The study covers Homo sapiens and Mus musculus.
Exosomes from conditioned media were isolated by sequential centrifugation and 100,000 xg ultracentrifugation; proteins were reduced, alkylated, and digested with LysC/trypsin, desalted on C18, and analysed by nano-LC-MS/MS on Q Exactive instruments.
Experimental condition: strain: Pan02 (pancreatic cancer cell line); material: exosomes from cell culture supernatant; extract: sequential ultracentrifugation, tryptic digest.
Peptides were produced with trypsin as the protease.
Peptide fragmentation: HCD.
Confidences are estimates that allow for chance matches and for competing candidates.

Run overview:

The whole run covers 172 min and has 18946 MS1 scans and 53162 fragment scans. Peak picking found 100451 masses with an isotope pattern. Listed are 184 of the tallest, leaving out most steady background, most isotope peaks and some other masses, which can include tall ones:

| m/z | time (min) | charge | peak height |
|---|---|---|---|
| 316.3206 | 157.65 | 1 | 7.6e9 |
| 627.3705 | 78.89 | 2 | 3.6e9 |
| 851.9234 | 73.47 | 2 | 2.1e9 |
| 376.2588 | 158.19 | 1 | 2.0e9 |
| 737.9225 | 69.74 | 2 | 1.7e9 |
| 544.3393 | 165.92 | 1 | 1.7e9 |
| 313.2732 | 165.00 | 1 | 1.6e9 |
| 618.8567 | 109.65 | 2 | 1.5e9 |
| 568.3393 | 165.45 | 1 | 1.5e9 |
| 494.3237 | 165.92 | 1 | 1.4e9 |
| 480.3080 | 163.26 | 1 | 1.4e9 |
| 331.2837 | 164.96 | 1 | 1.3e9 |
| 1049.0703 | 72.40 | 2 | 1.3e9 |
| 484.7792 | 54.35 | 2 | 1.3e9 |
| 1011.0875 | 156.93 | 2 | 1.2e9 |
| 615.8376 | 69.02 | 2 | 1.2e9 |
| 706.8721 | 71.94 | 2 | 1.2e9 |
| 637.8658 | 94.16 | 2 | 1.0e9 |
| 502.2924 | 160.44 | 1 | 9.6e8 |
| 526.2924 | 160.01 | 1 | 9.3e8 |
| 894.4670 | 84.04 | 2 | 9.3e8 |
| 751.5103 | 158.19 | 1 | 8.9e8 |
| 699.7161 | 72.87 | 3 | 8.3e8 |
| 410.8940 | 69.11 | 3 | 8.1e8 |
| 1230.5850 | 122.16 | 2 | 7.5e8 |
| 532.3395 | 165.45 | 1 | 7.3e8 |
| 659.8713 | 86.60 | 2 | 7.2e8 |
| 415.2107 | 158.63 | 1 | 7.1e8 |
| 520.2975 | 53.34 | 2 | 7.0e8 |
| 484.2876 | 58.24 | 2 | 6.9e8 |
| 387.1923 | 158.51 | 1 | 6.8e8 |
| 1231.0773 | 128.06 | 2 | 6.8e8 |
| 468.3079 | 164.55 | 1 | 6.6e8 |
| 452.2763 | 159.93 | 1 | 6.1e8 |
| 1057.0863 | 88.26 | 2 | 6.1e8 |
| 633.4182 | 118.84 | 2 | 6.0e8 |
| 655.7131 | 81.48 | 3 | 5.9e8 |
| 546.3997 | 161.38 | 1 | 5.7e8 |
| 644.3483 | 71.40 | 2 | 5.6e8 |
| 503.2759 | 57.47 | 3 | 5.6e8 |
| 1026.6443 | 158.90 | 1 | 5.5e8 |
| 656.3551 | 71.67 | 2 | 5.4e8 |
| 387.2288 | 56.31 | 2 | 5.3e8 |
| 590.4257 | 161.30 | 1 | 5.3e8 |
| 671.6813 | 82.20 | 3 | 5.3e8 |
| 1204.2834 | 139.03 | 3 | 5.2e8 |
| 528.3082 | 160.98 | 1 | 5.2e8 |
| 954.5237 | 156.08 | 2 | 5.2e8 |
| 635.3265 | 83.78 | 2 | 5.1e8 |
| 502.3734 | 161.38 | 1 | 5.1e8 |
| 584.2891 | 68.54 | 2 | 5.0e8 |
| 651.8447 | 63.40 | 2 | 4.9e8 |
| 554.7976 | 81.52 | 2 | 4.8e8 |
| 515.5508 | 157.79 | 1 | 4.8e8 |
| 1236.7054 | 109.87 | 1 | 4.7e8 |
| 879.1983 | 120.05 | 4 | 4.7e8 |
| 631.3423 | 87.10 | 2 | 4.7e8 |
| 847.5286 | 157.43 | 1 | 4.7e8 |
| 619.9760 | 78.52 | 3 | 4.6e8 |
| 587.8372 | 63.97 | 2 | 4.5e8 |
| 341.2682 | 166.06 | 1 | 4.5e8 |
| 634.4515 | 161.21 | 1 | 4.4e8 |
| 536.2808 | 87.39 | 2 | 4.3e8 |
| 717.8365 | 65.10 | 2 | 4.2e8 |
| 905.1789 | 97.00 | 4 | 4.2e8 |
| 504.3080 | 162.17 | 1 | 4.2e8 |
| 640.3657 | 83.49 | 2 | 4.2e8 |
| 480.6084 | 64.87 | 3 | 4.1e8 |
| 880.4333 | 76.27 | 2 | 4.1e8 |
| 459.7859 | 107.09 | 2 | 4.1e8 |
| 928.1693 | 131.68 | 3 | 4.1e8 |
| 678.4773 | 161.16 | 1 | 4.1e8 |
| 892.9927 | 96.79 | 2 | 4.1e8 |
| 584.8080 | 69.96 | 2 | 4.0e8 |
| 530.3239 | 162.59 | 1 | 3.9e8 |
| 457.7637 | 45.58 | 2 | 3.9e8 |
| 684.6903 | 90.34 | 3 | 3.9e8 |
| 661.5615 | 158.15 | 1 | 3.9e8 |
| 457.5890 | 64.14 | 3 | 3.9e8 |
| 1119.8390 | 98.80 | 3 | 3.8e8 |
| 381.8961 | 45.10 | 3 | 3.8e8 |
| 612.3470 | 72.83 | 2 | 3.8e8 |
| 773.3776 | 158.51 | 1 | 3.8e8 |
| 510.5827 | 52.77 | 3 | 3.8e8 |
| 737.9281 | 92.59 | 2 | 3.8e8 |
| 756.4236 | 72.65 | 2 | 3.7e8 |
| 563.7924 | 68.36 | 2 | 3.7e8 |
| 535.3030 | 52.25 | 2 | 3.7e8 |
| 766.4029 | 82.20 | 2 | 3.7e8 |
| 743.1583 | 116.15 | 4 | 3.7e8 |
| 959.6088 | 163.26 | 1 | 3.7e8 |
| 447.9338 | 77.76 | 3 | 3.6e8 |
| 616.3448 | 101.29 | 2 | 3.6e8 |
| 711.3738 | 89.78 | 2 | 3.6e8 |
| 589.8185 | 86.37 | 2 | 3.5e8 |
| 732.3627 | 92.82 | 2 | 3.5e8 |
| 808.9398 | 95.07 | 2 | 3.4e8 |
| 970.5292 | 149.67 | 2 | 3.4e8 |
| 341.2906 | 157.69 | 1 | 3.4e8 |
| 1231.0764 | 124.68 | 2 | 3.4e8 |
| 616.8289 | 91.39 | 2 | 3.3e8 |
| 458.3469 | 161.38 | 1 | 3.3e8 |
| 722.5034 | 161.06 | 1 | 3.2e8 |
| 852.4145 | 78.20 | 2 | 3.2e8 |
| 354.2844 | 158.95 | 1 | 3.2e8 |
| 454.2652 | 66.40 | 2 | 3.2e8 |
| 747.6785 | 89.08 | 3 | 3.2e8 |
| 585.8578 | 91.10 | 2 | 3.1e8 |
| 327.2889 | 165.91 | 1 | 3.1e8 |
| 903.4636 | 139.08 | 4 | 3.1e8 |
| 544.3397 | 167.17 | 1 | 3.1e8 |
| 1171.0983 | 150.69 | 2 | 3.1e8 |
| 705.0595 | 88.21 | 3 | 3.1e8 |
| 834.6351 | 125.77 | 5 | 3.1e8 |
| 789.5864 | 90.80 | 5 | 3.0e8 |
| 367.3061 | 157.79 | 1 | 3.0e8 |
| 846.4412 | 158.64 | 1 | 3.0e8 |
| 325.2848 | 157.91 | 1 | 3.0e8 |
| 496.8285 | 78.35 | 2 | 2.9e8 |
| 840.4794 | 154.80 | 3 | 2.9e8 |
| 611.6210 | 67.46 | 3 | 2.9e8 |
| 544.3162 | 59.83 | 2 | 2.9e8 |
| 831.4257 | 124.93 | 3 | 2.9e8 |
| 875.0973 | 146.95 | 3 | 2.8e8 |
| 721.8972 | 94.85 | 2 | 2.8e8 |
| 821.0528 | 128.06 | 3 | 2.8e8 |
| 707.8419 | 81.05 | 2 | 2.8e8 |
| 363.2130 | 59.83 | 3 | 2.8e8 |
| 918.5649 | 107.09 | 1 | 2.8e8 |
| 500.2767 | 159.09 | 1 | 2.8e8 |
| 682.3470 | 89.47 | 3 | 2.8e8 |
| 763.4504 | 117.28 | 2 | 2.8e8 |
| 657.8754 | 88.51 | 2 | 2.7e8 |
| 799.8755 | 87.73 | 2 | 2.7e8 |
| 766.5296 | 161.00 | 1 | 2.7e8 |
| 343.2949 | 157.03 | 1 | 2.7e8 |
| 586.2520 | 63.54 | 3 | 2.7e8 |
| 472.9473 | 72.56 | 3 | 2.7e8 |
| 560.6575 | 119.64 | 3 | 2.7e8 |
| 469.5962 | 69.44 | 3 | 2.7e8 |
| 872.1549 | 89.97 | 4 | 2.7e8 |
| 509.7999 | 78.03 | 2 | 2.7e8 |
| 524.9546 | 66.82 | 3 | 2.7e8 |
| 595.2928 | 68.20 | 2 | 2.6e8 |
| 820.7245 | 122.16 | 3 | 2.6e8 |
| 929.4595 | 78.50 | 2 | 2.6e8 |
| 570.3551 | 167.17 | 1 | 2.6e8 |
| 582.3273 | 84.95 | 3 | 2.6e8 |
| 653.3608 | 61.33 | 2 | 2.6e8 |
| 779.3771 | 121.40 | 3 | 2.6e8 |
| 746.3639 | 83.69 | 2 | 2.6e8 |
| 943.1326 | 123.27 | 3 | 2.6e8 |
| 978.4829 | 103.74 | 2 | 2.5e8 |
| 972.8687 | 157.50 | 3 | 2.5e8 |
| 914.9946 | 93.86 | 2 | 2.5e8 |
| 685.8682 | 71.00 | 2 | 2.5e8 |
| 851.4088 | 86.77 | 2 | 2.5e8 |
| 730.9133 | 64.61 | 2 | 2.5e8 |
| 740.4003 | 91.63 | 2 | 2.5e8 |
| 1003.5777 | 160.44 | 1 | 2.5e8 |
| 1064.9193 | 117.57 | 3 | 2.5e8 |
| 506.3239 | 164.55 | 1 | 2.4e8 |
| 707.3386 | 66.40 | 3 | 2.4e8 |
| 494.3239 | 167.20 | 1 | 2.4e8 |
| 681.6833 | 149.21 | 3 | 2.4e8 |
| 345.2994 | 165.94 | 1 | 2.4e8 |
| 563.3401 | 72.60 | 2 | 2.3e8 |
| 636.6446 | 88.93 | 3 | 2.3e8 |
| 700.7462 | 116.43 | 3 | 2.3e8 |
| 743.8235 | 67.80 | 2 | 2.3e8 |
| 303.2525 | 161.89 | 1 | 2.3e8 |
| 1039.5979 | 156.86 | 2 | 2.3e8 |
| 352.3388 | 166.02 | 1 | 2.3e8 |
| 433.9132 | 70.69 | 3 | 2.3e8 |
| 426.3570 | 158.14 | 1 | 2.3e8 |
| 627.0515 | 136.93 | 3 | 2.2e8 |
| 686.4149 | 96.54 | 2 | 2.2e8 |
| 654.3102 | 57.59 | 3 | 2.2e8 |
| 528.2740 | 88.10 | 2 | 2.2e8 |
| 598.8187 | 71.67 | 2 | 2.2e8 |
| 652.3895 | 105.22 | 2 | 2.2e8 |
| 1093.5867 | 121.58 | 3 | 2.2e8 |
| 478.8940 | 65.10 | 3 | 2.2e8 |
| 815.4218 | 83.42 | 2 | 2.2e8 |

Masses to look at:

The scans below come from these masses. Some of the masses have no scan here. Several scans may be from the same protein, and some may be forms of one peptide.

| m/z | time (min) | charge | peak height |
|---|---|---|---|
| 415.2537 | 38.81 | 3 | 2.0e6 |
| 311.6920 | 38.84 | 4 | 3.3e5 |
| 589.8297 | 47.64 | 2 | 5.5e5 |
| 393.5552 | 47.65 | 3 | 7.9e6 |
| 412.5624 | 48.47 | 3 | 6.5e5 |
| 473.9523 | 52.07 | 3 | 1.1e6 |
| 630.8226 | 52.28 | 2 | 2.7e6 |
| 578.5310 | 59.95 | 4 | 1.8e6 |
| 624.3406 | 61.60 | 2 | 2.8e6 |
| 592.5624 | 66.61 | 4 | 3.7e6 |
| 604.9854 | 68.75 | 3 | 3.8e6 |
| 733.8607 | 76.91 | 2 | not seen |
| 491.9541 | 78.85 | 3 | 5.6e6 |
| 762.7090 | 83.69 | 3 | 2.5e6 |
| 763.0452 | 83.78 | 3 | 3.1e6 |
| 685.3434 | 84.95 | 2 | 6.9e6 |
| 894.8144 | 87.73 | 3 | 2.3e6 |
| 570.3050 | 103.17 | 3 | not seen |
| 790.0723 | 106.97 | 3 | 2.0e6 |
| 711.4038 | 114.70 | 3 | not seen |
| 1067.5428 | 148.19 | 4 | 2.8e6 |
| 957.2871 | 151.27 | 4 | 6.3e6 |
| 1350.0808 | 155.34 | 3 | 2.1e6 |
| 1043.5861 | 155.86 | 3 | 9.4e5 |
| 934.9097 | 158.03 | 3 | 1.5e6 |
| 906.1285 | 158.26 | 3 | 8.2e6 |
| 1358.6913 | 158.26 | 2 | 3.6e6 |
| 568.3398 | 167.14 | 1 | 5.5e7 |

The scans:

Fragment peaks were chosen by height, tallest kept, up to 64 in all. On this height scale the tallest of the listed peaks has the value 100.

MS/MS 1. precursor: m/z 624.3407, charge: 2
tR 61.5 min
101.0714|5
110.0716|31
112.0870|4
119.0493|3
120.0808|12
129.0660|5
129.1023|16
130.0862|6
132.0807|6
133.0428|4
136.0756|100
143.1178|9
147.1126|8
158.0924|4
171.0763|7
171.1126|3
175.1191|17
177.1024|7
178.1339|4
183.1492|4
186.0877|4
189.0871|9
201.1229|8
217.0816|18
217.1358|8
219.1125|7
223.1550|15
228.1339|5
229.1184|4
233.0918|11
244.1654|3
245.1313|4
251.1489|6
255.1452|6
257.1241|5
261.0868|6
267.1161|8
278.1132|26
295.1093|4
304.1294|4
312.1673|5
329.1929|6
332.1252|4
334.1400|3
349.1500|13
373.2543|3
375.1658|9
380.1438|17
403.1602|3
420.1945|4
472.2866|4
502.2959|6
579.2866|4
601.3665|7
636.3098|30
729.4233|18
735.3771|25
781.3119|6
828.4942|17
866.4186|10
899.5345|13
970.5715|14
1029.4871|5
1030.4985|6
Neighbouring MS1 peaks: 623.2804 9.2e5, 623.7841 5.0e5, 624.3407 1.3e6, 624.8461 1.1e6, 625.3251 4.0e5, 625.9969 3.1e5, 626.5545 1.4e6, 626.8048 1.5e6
Ions assigned:
Imm-Y	136.0756
b2	278.1132
y6	729.4233
y7	828.4942
y1	175.1191
y9	970.5715
y8	899.5345
b3	349.1500
y5	601.3665
y4	502.2959
b2-NH3	261.0868
Imm-Q	101.0714
int NAA	257.1241
y1-NH3	158.0924
Imm-R-NH3	112.0870
b4	420.1945
b3-NH3	332.1252
y3	373.2543
b4-NH3	403.1602
Candidates:
#1 YNAAVQVEVVR | secure

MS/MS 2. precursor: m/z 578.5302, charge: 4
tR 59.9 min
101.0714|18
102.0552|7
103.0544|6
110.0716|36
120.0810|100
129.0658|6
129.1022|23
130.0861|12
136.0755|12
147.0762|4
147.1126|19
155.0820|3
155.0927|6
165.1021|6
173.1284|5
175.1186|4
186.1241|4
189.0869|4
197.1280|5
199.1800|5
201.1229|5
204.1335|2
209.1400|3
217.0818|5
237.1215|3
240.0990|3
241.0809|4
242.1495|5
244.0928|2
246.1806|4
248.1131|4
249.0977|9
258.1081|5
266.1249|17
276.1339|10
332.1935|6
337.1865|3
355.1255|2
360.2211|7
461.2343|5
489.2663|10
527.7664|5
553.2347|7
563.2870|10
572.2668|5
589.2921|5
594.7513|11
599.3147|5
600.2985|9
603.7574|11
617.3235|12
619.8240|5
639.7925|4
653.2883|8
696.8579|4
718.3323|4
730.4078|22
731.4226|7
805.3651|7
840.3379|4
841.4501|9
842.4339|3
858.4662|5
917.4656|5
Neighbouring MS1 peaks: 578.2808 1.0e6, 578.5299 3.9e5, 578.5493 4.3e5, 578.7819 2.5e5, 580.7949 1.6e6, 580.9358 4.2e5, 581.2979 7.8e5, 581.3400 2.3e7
Ions assigned:
Imm-F	120.0810
Imm-H	110.0716
y1-H2O	129.1022
y6	730.4078
y1	147.1126
Imm-Q	101.0714
b2	266.1249
y5	617.3235
y1-NH3	130.0861
b10-H2O²⁺	594.7513
b10²⁺	603.7574
int FQ	276.1339
y4	489.2663
y5-NH3	600.2985
b2-NH3	249.0977
b11²⁺	653.2883
b9²⁺	553.2347
y3	360.2211
Imm-E	102.0552
int QL	242.1495
y5-H2O	599.3147
y7	858.4662
int TV	201.1229
int QE	258.1081
int DT	217.0818
int TV-CO	173.1284
y2	246.1806
int DT-CO	189.0869
b2-H2O	248.1131
int QE-H2O	240.0990
int EN	244.0928
Candidates:
#1 HQHDRVC[Carbamidomethyl]GDTVFQLQENVK with an M+1 precursor | secure

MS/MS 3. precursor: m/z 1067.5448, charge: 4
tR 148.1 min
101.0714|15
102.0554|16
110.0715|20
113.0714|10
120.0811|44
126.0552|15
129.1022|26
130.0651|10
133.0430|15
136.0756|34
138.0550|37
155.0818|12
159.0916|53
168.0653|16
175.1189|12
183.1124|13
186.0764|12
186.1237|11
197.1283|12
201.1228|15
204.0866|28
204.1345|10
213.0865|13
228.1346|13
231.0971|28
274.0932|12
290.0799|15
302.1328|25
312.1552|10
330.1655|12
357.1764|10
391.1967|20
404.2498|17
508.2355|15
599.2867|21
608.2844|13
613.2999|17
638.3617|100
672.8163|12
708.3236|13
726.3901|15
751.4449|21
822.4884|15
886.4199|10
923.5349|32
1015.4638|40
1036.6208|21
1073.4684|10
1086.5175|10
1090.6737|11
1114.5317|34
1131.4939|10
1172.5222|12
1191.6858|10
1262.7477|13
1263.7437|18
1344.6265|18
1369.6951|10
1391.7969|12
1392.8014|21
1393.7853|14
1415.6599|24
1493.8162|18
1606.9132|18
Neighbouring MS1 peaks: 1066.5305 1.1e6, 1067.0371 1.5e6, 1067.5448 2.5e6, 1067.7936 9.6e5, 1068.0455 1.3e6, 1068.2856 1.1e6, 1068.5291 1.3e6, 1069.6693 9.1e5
Ions assigned:
y6	638.3617
b8	1015.4638
b9	1114.5317
y9	923.5349
int TE	231.0971
y1-H2O	129.1022
int TEA	302.1328
b12	1415.6599
b10-H2O²⁺	599.2867
y13	1392.8014
y7	751.4449
y10	1036.6208
Imm-H	110.0715
b11	1344.6265
y12	1263.7437
y14	1493.8162
y15	1606.9132
y4	404.2498
b5	613.2999
Imm-E	102.0554
b8²⁺	508.2355
int C[Carbamidomethyl]E	290.0799
y8	822.4884
Imm-Q	101.0714
Imm-C(cam)	133.0430
b6	726.3901
int VT	201.1228
int NL	228.1346
b10²⁺	608.2844
b12²⁺	708.3236
int VT-H2O	183.1124
int TE-H2O	213.0865
b11²⁺	672.8163
int EVT	330.1655
y2-H2O	186.1237
y2	204.1345
int ENL	357.1764
int EVT-H2O	312.1552
b7	886.4199
Candidates:
#1 VDQNRLC[Carbamidomethyl]EVTEAIGDC[Carbamidomethyl]ENLSELILTENLLTALPHSLGK with an M+2 precursor | favoured
#2 VDQNRLC[Carbamidomethyl]EVTEAIGDC[Carbamidomethyl]EN[Deamidated]LSELILTENLLTALPHSLGK with an M+1 precursor | outside chance

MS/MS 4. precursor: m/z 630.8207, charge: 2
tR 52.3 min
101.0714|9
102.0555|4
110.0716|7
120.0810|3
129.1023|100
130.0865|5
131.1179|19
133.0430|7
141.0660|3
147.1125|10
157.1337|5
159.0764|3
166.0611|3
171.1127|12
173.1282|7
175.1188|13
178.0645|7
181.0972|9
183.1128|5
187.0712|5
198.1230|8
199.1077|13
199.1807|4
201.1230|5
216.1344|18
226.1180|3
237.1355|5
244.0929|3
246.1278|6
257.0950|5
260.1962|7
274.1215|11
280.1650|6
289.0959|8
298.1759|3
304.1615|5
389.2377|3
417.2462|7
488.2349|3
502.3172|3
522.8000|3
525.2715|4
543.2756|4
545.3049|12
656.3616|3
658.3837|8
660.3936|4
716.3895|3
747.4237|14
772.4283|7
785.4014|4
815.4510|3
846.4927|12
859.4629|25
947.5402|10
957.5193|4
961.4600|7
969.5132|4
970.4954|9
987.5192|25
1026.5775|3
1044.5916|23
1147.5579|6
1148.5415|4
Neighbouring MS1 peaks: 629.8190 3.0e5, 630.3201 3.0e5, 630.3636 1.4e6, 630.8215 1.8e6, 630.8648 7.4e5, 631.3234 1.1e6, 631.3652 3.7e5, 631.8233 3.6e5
Ions assigned:
y7	859.4629
y8	987.5192
y1	175.1188
y4	545.3049
b2	274.1215
y8-NH3	970.4954
Imm-Q	101.0714
y5	658.3837
y3	417.2462
Imm-C(cam)	133.0430
y6	772.4283
y9	1147.5579
a2	246.1278
y2	304.1615
y8-H2O	969.5132
Imm-E	102.0555
Candidates:
#1 IC[Carbamidomethyl]QSNLQLER | secure

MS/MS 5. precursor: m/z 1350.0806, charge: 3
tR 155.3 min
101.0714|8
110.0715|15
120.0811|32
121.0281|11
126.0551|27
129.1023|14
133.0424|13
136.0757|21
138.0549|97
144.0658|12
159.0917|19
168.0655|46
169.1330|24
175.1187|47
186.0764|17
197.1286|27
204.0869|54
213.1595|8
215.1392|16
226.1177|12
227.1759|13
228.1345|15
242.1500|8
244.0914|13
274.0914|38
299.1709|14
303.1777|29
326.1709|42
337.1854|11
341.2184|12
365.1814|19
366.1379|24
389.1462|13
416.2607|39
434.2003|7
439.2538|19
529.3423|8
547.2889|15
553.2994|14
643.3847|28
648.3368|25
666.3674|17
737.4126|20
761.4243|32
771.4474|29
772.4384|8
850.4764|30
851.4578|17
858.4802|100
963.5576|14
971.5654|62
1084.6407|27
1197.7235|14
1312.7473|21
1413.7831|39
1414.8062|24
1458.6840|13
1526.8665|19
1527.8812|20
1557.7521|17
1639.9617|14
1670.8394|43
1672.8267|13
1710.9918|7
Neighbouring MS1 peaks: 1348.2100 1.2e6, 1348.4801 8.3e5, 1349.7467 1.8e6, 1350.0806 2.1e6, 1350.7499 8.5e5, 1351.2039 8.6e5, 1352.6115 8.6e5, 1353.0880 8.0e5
Ions assigned:
y7	858.4802
y8	971.5654
y1	175.1187
b14	1670.8394
int PVE	326.1709
y12	1413.7831
y3	416.2607
y2	303.1777
y6	771.4474
y5	643.3847
y9	1084.6407
y11	1312.7473
y13 M+1	1527.8812
y13	1526.8665
int ELPV	439.2538
b13	1557.7521
int LGG	228.1345
int PVELGG	553.2994
y14	1639.9617
y10	1197.7235
int GGLA	299.1709
Imm-C(cam)	133.0424
int C[Carbamidomethyl]LD	389.1462
int NLL	341.2184
int GLA	242.1500
Imm-Q	101.0714
y4	529.3423
b2	213.1595
y15	1710.9918
Candidates:
#1 LVC[Carbamidomethyl]LDVSENRLEELPVELGGLALLTDLLLSQNLLQR with an M+2 precursor | secure

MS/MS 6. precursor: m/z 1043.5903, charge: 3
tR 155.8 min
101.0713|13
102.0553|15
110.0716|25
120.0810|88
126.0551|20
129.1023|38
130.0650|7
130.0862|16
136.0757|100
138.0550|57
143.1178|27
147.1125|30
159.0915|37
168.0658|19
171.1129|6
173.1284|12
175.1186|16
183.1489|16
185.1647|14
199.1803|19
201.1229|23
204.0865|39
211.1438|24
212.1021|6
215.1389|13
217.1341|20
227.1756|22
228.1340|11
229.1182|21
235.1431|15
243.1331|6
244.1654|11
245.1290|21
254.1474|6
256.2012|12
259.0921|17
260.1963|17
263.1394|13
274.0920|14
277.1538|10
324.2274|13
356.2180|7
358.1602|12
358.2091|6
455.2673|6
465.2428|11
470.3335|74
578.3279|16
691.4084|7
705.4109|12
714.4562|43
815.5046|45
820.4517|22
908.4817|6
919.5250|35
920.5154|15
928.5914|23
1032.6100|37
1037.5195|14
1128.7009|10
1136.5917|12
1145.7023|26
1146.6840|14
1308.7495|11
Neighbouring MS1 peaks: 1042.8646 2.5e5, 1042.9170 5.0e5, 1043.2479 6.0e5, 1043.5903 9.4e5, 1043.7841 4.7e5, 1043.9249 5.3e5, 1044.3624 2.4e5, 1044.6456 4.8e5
Ions assigned:
Imm-Y	136.0757
Imm-F	120.0810
y4	470.3335
y7	815.5046
y6	714.4562
y1-H2O	129.1023
b9	1032.6100
b8	919.5250
y1	147.1125
b10	1145.7023
Imm-H	110.0716
int PL	211.1438
int SL	201.1229
y8	928.5914
b7	820.4517
int LL	227.1756
int PF	245.1290
int DI	229.1182
int PF-CO	217.1341
int LL-CO	199.1803
y2	260.1963
int EE	259.0921
b5	578.3279
y1-NH3	130.0862
int PL-CO	183.1489
int YV-CO	235.1431
Imm-E	102.0553
int PLL	324.2274
int YV	263.1394
int LT	215.1389
int VEE	358.1602
int SL-CO	173.1284
b11	1308.7495
b4	465.2428
int LY	277.1538
y10	1128.7009
int LLE	356.2180
b6	691.4084
int FPL	358.2091
int LE	243.1331
int PFPL	455.2673
Candidates:
#1 VDIHLLEVLLYVEEFDASLLTPFPLLK with an M+2 precursor | secure

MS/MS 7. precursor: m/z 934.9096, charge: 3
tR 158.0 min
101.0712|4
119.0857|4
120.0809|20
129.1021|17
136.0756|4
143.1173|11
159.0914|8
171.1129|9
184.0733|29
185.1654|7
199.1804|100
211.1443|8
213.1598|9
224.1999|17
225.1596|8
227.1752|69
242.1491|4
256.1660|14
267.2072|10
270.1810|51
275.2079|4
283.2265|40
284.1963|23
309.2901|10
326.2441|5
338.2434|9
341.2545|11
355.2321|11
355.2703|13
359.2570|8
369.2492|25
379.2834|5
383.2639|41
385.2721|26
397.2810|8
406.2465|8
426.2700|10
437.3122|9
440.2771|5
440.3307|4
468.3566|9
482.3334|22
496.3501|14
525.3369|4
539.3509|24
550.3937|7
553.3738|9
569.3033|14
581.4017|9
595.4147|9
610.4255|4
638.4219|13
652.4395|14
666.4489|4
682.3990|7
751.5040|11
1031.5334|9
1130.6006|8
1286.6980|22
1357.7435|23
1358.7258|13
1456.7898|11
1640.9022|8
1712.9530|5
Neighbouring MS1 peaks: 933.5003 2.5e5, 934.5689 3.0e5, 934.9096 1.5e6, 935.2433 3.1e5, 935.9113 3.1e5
Ions assigned:
a2	199.1804
b2	227.1752
int IVG	270.1810
b4	383.2639
int VGIV	369.2492
y11	1357.7435
int GLL	284.1963
y10	1286.6980
y1-H2O	129.1021
int VVG	256.1660
b5	496.3501
y4	569.3033
a4	355.2703
int AALV	355.2321
y12	1456.7898
b8	751.5040
y7	1031.5334
b6	595.4147
Imm-W	159.0914
y8	1130.6006
int GLLL	397.2810
y14	1640.9022
y3	406.2465
y5	682.3990
b3	326.2441
Imm-Y	136.0756
y2	275.2079
Candidates:
#1 LIVGIVVGLLLAALVAGVVYWLYMKK with an M+1 precursor | secure

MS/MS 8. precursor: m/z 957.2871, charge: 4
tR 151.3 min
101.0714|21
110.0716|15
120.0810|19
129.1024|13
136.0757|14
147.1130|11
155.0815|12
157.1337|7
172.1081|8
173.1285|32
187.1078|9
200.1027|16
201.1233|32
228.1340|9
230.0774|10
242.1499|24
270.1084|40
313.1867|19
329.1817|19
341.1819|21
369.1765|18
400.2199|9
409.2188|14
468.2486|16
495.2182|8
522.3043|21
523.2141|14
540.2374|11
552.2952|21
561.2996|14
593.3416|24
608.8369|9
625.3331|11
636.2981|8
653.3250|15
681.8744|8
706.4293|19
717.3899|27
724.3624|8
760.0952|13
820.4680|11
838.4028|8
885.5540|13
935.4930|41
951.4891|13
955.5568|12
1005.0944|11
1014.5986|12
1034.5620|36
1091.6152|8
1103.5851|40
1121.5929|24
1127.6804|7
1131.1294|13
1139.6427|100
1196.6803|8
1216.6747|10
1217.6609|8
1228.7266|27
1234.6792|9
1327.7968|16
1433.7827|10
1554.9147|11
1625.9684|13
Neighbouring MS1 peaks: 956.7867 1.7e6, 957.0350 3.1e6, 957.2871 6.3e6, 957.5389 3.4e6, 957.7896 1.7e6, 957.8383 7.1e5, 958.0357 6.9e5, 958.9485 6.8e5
Ions assigned:
y21²⁺	1139.6427
b9	935.4930
int PGD	270.1084
b11-H2O	1103.5851
b10	1034.5620
b2	201.1233
a2	173.1285
y10	1228.7266
b14²⁺	717.3899
b11	1121.5929
b6	593.3416
int LQ	242.1499
Imm-Q	101.0714
b5	522.3043
b11-H2O²⁺	552.2952
b7	706.4293
int LQA	313.1867
int SLQ	329.1817
int PGDV	369.1765
y11	1327.7968
b9²⁺	468.2486
int QA	200.1027
Imm-H	110.0716
b11²⁺	561.2996
b4	409.2188
y21-NH3²⁺	1131.1294
y1-H2O	129.1024
y14	1625.9684
y21³⁺	760.0952
y7	885.5540
y17²⁺	955.5568
int PG	155.0815
y8	1014.5986
int PGDVGN	540.2374
y13	1554.9147
b8	820.4680
y1	147.1130
y18²⁺	1005.0944
int ND	230.0774
b14	1433.7827
b12-H2O	1216.6747
b12	1234.6792
int SLQA	400.2199
int VS	187.1078
int LN	228.1340
b12-H2O²⁺	608.8369
b12-NH3	1217.6609
int QA-CO	172.1081
b13²⁺	681.8744
y9	1127.6804
Candidates:
#1 SLAHLALNDVSLQALPGDVGNLANLVTLELRENLLK with an M+2 precursor | secure

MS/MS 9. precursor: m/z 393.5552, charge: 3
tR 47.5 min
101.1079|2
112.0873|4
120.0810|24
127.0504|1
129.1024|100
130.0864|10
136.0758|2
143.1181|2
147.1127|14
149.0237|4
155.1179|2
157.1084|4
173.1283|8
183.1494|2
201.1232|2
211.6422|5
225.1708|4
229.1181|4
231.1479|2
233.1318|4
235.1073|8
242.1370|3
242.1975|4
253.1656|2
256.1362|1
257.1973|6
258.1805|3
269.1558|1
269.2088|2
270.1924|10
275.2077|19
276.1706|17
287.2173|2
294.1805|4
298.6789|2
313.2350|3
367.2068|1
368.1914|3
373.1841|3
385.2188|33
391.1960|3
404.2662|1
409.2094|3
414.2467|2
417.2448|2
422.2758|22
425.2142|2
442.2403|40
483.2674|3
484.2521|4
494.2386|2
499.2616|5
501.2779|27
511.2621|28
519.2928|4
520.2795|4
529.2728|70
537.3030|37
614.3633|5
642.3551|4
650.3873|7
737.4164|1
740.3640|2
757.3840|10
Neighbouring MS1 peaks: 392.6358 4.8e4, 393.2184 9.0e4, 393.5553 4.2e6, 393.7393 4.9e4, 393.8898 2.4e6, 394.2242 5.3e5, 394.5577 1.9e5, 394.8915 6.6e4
Ions assigned:
y1-H2O	129.1024
b5	529.2728
b4	442.2403
y4	537.3030
b3	385.2188
b5-H2O	511.2621
a5	501.2779
Imm-F	120.0810
y3	422.2758
y2	275.2077
int FK	276.1706
y1	147.1127
b7	757.3840
b2	270.1924
y1-NH3	130.0864
int SL-CO	173.1283
y5	650.3873
y2-H2O	257.1973
a6	614.3633
y3²⁺	211.6422
y4-H2O	519.2928
Imm-R-NH3	112.0873
b6	642.3551
y4-NH3	520.2795
int ID	229.1181
a2	242.1975
y2-NH3	258.1805
b3-NH3	368.1914
int DFK	391.1960
int SL	201.1232
a4	414.2467
Imm-K	101.1079
b4-NH3	425.2142
b7-NH3	740.3640
b2-NH3	253.1656
b5-H2O²⁺	256.1362
b3-H2O	367.2068
y4²⁺	269.1558
y3-H2O	404.2662
y6	737.4164
Candidates:
#1 RIDGSLDFKK | secure

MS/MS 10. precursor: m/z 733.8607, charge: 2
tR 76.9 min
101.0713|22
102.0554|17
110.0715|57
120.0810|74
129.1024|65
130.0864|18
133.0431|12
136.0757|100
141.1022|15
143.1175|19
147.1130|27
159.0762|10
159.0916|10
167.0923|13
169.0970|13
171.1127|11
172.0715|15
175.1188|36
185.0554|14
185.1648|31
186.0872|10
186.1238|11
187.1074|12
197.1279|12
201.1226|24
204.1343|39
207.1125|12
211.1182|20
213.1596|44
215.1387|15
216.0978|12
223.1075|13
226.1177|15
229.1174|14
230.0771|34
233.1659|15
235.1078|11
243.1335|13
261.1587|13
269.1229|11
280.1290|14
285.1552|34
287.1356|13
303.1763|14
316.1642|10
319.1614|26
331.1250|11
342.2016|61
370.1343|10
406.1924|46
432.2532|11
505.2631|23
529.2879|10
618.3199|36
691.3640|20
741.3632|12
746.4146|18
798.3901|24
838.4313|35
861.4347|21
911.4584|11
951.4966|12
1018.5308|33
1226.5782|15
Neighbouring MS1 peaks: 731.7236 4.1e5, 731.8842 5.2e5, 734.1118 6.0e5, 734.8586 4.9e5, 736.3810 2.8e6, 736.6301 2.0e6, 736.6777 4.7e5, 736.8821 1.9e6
Ions assigned:
Imm-F	120.0810
y1-H2O	129.1024
y4	406.1924
y2	204.1343
y8	838.4313
b2	230.0771
y1	147.1130
y3	319.1614
y5	505.2631
Imm-Q	101.0713
y7	691.3640
y1-NH3	130.0864
int TGQ	287.1356
y2-NH3	187.1074
int TGQ-H2O	269.1229
b3	331.1250
y2-H2O	186.1238
b4-H2O	370.1343
Candidates:
#1 DNTGQIFSVVSN[Deamidated]GK | secure

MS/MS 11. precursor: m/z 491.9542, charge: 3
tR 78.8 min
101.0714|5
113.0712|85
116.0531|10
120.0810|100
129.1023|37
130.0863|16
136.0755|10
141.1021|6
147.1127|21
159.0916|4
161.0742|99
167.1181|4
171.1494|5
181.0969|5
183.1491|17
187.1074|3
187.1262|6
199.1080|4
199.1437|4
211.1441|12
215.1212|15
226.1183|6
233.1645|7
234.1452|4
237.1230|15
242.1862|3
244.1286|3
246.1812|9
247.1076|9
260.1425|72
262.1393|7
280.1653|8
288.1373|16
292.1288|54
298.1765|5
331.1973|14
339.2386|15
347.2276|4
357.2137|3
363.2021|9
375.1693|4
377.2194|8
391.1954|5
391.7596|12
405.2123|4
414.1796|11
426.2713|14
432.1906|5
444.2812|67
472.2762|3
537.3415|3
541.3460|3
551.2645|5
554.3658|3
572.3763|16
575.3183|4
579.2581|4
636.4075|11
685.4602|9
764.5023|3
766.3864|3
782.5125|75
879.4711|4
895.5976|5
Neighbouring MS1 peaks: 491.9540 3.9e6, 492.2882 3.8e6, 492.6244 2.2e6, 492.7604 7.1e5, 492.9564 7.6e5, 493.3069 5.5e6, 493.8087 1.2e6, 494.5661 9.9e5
Ions assigned:
Imm-F	120.0810
y7	782.5125
a2	260.1425
y4	444.2812
int SGF	292.1288
y1-H2O	129.1023
y1	147.1127
int IP-CO	183.1491
b2	288.1373
y5	572.3763
y1-NH3	130.0863
int PLK	339.2386
y4-H2O	426.2713
y7²⁺	391.7596
int IP	211.1441
int PLKPTV	636.4075
b4-H2O	414.1796
y6	685.4602
y2	246.1812
int PTV-H2O	280.1653
int PT-H2O	181.0969
b4	432.1906
int PTV	298.1765
a5	551.2645
y8	895.5976
int PT	199.1080
int LSGF	405.2123
y3	347.2276
b5	579.2581
b3	375.1693
y5-H2O	554.3658
int PLKPT	537.3415
y7-H2O	764.5023
y10-H2O²⁺	541.3460
int LK	242.1862
Candidates:
#1 [Carbamyl]-MLSGFIPLKPTVK | probable

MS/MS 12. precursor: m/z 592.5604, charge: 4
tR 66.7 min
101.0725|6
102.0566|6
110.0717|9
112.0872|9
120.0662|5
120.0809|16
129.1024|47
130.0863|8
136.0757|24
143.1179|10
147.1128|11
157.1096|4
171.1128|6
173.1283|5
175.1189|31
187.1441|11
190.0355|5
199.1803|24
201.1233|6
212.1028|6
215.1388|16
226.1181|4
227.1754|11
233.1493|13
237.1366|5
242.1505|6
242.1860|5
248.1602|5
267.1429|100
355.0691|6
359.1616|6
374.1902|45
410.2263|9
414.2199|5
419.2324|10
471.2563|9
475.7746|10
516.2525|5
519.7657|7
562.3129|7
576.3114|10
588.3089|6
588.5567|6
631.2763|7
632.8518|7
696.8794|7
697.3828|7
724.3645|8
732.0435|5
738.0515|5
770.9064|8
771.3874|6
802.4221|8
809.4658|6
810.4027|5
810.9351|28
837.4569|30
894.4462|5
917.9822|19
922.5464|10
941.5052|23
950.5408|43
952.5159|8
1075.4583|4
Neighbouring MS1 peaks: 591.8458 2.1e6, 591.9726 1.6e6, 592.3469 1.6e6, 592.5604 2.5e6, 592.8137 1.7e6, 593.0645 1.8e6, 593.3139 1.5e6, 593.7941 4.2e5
Ions assigned:
y4²⁺	267.1429
y6²⁺	374.1902
y1	175.1189
b14²⁺	810.9351
b16²⁺	917.9822
b10²⁺	576.3114
Imm-R-NH3	112.0872
y13²⁺	770.9064
b14-NH3²⁺	802.4221
y5-NH3	631.2763
b12²⁺ M+1	697.3828
b11²⁺	632.8518
b12²⁺	696.8794
b9²⁺	519.7657
precursor-NH3⁴⁺ M+1	588.5567
precursor-NH3⁴⁺	588.3089
y4-NH3	516.2525
b7²⁺	414.2199
b7-NH3	810.4027
y1-H2O	157.1096
Candidates:
#1 RGIC[Carbamidomethyl]SPRPNILQLDVDSRDR | probable

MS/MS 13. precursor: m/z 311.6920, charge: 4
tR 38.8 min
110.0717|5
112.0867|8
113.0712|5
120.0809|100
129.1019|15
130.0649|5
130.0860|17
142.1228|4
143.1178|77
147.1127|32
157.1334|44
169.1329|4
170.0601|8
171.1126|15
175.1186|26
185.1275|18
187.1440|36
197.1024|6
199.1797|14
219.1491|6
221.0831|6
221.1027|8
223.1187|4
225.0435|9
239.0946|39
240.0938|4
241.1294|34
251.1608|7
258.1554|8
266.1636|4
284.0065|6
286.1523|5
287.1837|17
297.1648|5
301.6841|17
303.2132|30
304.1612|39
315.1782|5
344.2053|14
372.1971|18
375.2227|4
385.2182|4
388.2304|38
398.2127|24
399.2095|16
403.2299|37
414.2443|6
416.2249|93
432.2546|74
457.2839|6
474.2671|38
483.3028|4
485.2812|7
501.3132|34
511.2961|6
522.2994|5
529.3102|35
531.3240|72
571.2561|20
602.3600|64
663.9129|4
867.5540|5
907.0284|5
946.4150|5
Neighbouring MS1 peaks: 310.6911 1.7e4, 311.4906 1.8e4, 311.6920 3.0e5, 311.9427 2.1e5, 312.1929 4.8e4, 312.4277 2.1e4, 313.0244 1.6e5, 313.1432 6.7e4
Ions assigned:
b4	416.2249
int AV-CO	143.1178
y3	432.2546
y4	531.3240
y5	602.3600
int LA-CO	157.1334
a4	388.2304
b5	529.3102
b2-NH3	241.1294
a5	501.3132
y1	147.1127
y2	303.2132
b4-H2O	398.2127
int LA	185.1275
y5²⁺	301.6841
y1-NH3	130.0860
a3	287.1837
int AV	171.1126
y1-H2O	129.1019
b2	258.1554
Imm-R-NH3	112.0867
b5-H2O	511.2961
y3-H2O	414.2443
int ER	286.1523
b3	315.1782
b3-H2O	297.1648
int VER	385.2182
y4²⁺	266.1636
Candidates:
#1 TRGTLLAVERK | secure

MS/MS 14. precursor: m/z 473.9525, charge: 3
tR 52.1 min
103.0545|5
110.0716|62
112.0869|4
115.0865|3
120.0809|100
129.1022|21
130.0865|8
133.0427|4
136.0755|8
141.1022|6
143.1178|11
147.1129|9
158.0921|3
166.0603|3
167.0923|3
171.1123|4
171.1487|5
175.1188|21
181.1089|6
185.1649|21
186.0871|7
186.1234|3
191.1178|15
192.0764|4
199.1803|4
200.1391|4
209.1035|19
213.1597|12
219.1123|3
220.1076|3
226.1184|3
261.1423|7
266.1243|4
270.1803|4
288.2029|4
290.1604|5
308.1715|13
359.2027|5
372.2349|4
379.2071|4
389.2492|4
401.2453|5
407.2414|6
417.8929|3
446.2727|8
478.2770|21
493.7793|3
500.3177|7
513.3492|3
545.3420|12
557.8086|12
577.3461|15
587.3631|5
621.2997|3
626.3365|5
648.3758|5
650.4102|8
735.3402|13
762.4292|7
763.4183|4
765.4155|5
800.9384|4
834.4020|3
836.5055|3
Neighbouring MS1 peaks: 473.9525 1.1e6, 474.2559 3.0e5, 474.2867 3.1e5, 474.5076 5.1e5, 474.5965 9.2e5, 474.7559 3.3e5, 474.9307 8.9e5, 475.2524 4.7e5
Ions assigned: no ion series assigned
Candidates: unidentified

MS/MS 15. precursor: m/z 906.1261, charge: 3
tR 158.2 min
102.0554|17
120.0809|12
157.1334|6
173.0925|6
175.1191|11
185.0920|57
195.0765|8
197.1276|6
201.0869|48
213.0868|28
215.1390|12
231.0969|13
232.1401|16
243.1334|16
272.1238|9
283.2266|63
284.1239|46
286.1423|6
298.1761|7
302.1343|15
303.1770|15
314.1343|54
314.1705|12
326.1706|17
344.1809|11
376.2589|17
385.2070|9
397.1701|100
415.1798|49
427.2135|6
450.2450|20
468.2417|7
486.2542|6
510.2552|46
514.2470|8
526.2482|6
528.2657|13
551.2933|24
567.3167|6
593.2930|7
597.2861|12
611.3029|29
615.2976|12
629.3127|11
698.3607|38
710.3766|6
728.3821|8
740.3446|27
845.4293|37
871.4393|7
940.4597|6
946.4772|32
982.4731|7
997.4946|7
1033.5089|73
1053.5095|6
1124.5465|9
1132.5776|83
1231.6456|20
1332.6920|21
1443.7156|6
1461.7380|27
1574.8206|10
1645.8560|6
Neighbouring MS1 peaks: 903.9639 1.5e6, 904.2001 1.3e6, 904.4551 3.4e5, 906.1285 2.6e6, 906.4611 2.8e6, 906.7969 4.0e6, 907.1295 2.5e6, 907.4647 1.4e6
Ions assigned:
b4-H2O	397.1701
y10	1132.5776
y9	1033.5089
b2	185.0920
b3	314.1343
b4	415.1798
int AE	201.0869
int AET-H2O	284.1239
b5-H2O	510.2552
y6	698.3607
y7	845.4293
y8	946.4772
b6-H2O	611.3029
int ET-H2O	213.0868
b7-H2O	740.3446
y13	1461.7380
y5	551.2933
y12	1332.6920
y4	450.2450
y11	1231.6456
int ETL-H2O	326.1706
Imm-E	102.0554
int EL	243.1334
y2	232.1401
y3	303.1770
int AET	302.1343
int ET	231.0969
b5	528.2657
int TL	215.1390
Imm-F	120.0809
int LEA	314.1705
b6	629.3127
int ETL	344.1809
y1	175.1191
y14	1574.8206
int LEAA	385.2070
int EAA	272.1238
b11-H2O	1124.5465
b9-H2O	982.4731
b8	871.4393
int TL-H2O	197.1276
b10-H2O	1053.5095
y15	1645.8560
y13-H2O	1443.7156
a3	286.1423
int AE-CO	173.0925
Candidates:
#1 [Acetyl]-AAETLTELEAAIETVVSTFFTFAGR | secure

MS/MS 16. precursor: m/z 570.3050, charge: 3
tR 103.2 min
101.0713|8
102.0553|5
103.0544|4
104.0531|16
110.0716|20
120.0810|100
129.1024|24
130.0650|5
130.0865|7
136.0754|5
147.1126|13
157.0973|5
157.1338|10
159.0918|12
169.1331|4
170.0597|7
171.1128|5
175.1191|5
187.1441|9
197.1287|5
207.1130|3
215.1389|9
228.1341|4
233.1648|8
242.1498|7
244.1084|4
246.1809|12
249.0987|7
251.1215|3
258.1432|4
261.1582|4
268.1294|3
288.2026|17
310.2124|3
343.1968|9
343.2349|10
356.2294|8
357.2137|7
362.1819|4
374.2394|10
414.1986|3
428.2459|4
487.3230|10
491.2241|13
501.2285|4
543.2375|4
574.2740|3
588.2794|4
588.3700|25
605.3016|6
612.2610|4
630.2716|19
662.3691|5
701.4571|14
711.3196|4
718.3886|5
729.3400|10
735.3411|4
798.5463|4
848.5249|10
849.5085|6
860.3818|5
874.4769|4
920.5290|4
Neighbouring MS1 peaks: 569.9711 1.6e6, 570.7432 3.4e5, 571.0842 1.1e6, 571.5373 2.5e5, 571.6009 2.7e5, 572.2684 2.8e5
Ions assigned: no ion series assigned
Candidates: no reliable match

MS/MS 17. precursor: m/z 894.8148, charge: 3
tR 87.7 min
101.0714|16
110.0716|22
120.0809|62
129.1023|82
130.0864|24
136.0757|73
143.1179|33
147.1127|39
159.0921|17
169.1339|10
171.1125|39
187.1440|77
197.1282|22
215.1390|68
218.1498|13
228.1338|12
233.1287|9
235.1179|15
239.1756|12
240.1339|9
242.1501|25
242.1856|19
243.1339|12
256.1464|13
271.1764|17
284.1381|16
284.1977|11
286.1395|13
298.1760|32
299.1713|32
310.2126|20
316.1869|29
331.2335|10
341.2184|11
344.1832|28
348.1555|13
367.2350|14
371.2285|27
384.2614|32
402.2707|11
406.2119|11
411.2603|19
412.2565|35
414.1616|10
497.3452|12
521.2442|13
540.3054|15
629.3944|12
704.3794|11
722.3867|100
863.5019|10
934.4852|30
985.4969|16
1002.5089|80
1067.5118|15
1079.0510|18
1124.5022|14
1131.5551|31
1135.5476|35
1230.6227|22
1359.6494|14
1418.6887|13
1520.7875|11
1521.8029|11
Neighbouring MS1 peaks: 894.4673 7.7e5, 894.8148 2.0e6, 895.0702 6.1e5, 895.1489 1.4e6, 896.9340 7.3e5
Ions assigned:
y1-H2O	129.1023
Imm-Y	136.0757
y1	147.1127
b2	171.1125
b5	412.2565
a2	143.1179
y4-H2O	384.2614
y16²⁺	934.4852
int LGA	242.1501
y1-NH3	130.0864
Imm-H	110.0716
y19²⁺	1079.0510
Imm-Q	101.0714
int PYS	348.1555
int STP	286.1395
y2	218.1498
b3	284.1977
y4	402.2707
b4	341.2184
y3	331.2335
Candidates:
#1 GLLGALTSTPYSPTQHLEREQALAK with an M+1 precursor | probable

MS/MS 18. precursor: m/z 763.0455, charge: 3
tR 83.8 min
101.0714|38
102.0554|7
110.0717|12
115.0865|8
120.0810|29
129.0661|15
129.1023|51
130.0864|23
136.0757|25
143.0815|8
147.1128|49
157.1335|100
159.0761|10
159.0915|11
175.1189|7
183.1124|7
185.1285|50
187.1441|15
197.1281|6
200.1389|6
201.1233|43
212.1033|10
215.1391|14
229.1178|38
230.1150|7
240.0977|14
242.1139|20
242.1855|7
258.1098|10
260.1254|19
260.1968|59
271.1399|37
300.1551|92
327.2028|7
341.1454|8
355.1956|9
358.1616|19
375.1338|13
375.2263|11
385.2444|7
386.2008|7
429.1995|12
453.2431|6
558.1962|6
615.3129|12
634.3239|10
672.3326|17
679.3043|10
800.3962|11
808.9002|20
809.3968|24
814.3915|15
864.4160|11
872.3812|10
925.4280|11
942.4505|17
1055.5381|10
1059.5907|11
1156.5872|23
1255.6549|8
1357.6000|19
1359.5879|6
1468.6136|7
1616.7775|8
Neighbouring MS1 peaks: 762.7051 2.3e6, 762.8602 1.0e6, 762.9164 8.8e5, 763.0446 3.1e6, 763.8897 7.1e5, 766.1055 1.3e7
Ions assigned:
a2	157.1335
b3	300.1551
y2	260.1968
y1-H2O	129.1023
b2	185.1285
y1	147.1128
Imm-Q	101.0714
y14²⁺ M+1	809.3968
y1-NH3	130.0864
y14²⁺	808.9002
int DLE	358.1616
int C[Carbamidomethyl]VD	375.1338
y3	375.2263
b8-NH3	864.4160
y9	1059.5907
y5	634.3239
y14	1616.7775
y2-H2O	242.1855
Imm-E	102.0554
int PNC[Carbamidomethyl]AD	558.1962
Candidates:
#1 AIDLEQPNC[Carbamidomethyl]ADGRLVC[Carbamidomethyl]VDIK with an M+1 precursor | probable

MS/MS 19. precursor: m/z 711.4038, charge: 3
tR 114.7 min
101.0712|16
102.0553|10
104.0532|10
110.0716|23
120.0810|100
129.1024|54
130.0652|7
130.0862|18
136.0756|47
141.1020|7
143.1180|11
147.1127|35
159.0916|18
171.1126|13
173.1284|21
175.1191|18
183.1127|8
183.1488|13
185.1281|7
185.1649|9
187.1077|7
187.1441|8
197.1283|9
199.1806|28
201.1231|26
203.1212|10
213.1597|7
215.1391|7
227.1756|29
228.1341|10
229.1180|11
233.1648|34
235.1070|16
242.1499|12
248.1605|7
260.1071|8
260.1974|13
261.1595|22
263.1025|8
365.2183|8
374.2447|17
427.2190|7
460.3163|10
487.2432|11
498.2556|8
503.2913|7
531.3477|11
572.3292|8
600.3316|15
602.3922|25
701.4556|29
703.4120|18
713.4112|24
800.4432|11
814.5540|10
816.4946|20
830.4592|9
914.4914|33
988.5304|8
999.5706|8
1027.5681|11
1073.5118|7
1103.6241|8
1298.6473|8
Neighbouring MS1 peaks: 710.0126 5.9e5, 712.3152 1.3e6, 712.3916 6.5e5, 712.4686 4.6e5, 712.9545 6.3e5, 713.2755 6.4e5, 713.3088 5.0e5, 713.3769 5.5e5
Ions assigned:
y1-H2O	129.1024
y1	147.1127
b9	914.4914
y7	701.4556
y6	602.3922
b6	713.4112
y1-NH3	130.0862
b5	600.3316
y2	260.1974
int VAA	242.1499
b10	1027.5681
y5	531.3477
b4	487.2432
b7	800.4432
y8	814.5540
y4	460.3163
int GGL	228.1341
y11	1103.6241
a10	999.5706
b13-H2O	1298.6473
y3²⁺	187.1441
Candidates:
#1 RIGC[Carbamidomethyl]LLSGGLDSSLVAASLLK with an M+2 precursor | secure

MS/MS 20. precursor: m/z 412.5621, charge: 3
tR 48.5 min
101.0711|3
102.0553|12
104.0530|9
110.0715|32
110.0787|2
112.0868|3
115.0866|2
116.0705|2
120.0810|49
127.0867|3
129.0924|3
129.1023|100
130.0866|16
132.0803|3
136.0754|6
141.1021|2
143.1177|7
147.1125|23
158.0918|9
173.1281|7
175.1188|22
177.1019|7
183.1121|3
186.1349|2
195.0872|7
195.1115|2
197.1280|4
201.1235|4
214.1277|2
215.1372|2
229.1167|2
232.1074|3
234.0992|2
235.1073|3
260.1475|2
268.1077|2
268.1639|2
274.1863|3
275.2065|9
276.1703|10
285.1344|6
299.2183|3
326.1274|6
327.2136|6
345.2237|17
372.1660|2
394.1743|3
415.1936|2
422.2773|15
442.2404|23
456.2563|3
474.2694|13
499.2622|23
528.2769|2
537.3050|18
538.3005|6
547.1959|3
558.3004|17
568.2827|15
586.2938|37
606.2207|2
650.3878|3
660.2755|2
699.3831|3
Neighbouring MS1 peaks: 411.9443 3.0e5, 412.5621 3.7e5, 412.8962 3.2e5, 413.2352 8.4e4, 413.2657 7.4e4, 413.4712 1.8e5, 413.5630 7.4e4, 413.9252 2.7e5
Compared with scan 9, this peptide measures about 57.02 Da heavier. The peaks in common include scan 9's y1, y2, y3, y4 and y5. Moved by the same mass: that scan's b2 to 327.2136, b3 to 442.2404, b4 to 499.2622, b5 to 586.2938, b6 to 699.3831.
Ions assigned:
y1-H2O	129.1023
Imm-F	120.0810
b5	586.2938
b4	499.2622
y1	147.1125
b3	442.2404
y4	537.3050
a5	558.3004
y1-NH3	130.0866
y3	422.2773
b5-H2O	568.2827
int FK	276.1703
y2	275.2065
int SL-CO	173.1281
b5-NH3²⁺	285.1344
b2	327.2136
int SL	201.1235
y5	650.3878
Imm-R-NH3	112.0868
a2	299.2183
int SL-H2O	183.1121
b6	699.3831
y4-H2O²⁺	260.1475
a1	186.1349
b1	214.1277
int ID	229.1167
Candidates:
#1 [Carbamidomethyl]-RIDGSLDFKK | probable

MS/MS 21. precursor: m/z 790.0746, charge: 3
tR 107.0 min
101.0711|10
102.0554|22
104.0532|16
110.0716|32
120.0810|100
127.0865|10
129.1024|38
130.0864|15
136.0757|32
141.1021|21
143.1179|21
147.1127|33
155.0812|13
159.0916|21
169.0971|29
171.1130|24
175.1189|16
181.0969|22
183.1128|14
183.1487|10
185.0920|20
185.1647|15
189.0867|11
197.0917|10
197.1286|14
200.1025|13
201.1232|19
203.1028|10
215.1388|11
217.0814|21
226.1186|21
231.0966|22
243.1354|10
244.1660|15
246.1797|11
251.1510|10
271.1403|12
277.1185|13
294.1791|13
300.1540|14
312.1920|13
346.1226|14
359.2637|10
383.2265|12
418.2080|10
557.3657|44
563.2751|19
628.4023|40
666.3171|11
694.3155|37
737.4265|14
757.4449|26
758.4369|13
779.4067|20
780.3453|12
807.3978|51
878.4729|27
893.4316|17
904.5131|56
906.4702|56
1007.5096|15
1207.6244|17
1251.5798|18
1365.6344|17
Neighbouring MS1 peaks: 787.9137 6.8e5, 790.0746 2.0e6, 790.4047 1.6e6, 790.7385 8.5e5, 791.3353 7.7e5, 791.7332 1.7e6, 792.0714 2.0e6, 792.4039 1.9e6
Ions assigned:
Imm-F	120.0810
y8	904.5131
b7	906.4702
b6	807.3978
y5	557.3657
y6	628.4023
y1-H2O	129.1024
b5	694.3155
y1	147.1127
int AP	169.0971
a7	878.4729
y7	757.4449
int TE	231.0966
Imm-E	102.0554
int AP-CO	141.1021
a6	779.4067
b4	563.2751
int VT	201.1232
b10	1251.5798
b11	1365.6344
Imm-M	104.0532
b8	1007.5096
y1-NH3	130.0864
int TED	346.1226
int TL-H2O	197.1286
int VT-H2O	183.1128
int FE	277.1185
int PTL	312.1920
int PTL-H2O	294.1791
int APTL	383.2265
int TL	215.1388
y2	246.1797
a5	666.3171
y3	359.2637
int TE-CO	203.1028
Candidates:
#1 RFVC[Carbamidomethyl]MLVTEDNVFEAPTLVK | probable
#2 RFVC[Carbamidomethyl]MLVTEDNVFEAPTIVK | outside chance

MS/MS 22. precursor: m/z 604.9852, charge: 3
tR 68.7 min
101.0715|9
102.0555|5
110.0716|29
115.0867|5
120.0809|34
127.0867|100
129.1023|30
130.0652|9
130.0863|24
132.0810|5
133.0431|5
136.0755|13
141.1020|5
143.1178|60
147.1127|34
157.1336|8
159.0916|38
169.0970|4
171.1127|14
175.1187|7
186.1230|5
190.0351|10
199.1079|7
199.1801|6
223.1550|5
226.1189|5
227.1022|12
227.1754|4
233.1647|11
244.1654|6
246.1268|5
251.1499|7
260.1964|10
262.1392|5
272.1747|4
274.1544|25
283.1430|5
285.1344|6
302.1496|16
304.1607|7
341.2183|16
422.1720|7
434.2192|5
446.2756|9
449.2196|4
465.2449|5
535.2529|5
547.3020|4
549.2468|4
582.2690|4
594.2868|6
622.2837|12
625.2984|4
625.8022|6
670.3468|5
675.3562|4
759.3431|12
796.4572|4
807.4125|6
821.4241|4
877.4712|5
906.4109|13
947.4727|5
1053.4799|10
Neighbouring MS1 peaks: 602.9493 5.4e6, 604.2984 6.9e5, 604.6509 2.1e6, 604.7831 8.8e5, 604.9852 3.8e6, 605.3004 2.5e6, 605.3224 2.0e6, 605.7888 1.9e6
Ions assigned:
a2	143.1178
Imm-W	159.0916
y1	147.1127
y1-H2O	129.1023
Imm-H	110.0716
y1-NH3	130.0863
b2	171.1127
y2	260.1964
Imm-Q	101.0715
y3	446.2756
b7	807.4125
b12-H2O²⁺ M+1	625.8022
b6	670.3468
y8	877.4712
y14²⁺	821.4241
b12-H2O²⁺	625.2984
Candidates:
#1 GLDDLRHQSSGTVWLK with an M+1 precursor | probable

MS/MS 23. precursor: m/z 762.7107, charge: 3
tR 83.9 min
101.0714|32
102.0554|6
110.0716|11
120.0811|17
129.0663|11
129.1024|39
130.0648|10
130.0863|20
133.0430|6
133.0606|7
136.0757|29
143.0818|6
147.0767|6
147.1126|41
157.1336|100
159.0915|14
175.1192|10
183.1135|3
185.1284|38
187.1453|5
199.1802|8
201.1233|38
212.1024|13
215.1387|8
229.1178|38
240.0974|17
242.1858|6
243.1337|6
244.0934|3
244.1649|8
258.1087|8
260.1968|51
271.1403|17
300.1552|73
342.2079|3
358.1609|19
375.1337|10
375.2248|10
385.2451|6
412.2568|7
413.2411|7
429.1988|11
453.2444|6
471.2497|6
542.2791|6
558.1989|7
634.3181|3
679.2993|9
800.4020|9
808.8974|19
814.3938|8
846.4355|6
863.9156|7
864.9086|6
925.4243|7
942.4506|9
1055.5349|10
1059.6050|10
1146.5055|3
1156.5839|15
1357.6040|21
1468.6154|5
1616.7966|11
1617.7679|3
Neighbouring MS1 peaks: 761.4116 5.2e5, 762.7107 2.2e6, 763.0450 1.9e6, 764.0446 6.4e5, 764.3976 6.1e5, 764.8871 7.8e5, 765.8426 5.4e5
Ions assigned:
a2	157.1336
b3	300.1552
y2	260.1968
y1	147.1126
y1-H2O	129.1024
int ID-CO	201.1233
b2	185.1284
int ID	229.1178
Imm-Q	101.0714
y1-NH3	130.0863
y14²⁺	808.8974
int DLE	358.1609
int EQ-H2O	240.0974
int PN	212.1024
y14	1616.7966
y9	1059.6050
y3	375.2248
int C[Carbamidomethyl]VD	375.1337
int EQ	258.1087
int LE-CO	215.1387
int PNC[Carbamidomethyl]AD	558.1989
y15-H2O²⁺	863.9156
b4	413.2411
a4	385.2451
Imm-C(cam)	133.0430
Imm-E	102.0554
y2-H2O	242.1858
int LE	243.1337
b5	542.2791
y5	634.3181
int ADG	244.0934
Candidates:
#1 AIDLEQPNC[Carbamidomethyl]ADGRLVC[Carbamidomethyl]VDIK | secure

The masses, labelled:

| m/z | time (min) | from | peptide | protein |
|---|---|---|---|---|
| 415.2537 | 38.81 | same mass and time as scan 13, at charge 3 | TRGTLLAVERK | Thbs1 |
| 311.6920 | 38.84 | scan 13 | TRGTLLAVERK | Thbs1 |
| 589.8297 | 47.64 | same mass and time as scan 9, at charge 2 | RIDGSLDFKK | Fgg |
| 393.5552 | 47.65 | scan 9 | RIDGSLDFKK | Fgg |
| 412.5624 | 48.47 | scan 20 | [Carbamidomethyl]-RIDGSLDFKK | Fgg |
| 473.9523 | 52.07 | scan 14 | unassigned | - |
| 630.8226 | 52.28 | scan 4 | IC[Carbamidomethyl]QSNLQLER | Itga7 |
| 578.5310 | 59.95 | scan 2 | HQHDRVC[Carbamidomethyl]GDTVFQLQENVK with an M+1 precursor | Itga7 |
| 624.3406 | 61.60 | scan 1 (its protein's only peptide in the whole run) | YNAAVQVEVVR | Wnt7b (rests on one peptide) |
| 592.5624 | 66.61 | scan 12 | RGIC[Carbamidomethyl]SPRPNILQLDVDSRDR | Itga7 |
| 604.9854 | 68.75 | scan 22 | GLDDLRHQSSGTVWLK with an M+1 precursor | Itga7 |
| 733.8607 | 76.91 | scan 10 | DNTGQIFSVVSN[Deamidated]GK | Thbs1 |
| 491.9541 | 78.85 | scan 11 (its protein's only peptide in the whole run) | [Carbamyl]-MLSGFIPLKPTVK | Mug1 (or a close relative) (rests on one peptide) |
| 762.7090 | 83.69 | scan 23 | AIDLEQPNC[Carbamidomethyl]ADGRLVC[Carbamidomethyl]VDIK | Itga7 |
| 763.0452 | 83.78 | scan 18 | AIDLEQPNC[Carbamidomethyl]ADGRLVC[Carbamidomethyl]VDIK with an M+1 precursor | Itga7 |
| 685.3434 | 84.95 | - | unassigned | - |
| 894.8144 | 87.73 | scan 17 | GLLGALTSTPYSPTQHLEREQALAK with an M+1 precursor | Cyrib |
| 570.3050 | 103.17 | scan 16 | unassigned | - |
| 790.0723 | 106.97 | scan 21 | RFVC[Carbamidomethyl]MLVTEDNVFEAPTLVK | Alcam |
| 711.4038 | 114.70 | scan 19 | RIGC[Carbamidomethyl]LLSGGLDSSLVAASLLK with an M+2 precursor | Asns |
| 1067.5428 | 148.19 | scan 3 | VDQNRLC[Carbamidomethyl]EVTEAIGDC[Carbamidomethyl]ENLSELILTENLLTALPHSLGK with an M+2 precursor (uncertain) | Scrib |
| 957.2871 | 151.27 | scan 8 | SLAHLALNDVSLQALPGDVGNLANLVTLELRENLLK with an M+2 precursor | Scrib |
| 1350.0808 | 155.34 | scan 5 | LVC[Carbamidomethyl]LDVSENRLEELPVELGGLALLTDLLLSQNLLQR with an M+2 precursor | Scrib |
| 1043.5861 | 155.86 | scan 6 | VDIHLLEVLLYVEEFDASLLTPFPLLK with an M+2 precursor | Gsta1 |
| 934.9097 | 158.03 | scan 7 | LIVGIVVGLLLAALVAGVVYWLYMKK with an M+1 precursor | Alcam |
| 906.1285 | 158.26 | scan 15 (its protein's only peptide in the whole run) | [Acetyl]-AAETLTELEAAIETVVSTFFTFAGR | S100a13 (rests on one peptide) |
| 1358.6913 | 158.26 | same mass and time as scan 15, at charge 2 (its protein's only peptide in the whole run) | [Acetyl]-AAETLTELEAAIETVVSTFFTFAGR | S100a13 (rests on one peptide) |
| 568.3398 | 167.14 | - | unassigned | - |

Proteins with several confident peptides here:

- Scans 2, 4, 12, 18, 22 and 23: 5 peptides of Integrin alpha-7 (Itga7, Q61738). These scans cover residues 531-550, 593-627, 686-695 and 936-955 of its 1179 residues.
- Scans 3, 5 and 8: 3 peptides of Protein scribble homolog (Scrib, Q80U72). These scans cover residues 129-164, 222-257 and 273-310 of its 1665 residues.
- Scans 7 and 21: 2 peptides of CD166 antigen (Alcam, Q61490). These scans cover residues 110-129 and 528-553 of its 583 residues.
- Scans 10 and 13: 2 peptides of Thrombospondin-1 (Thbs1, P35441). These scans cover residues 100-124 of its 1170 residues.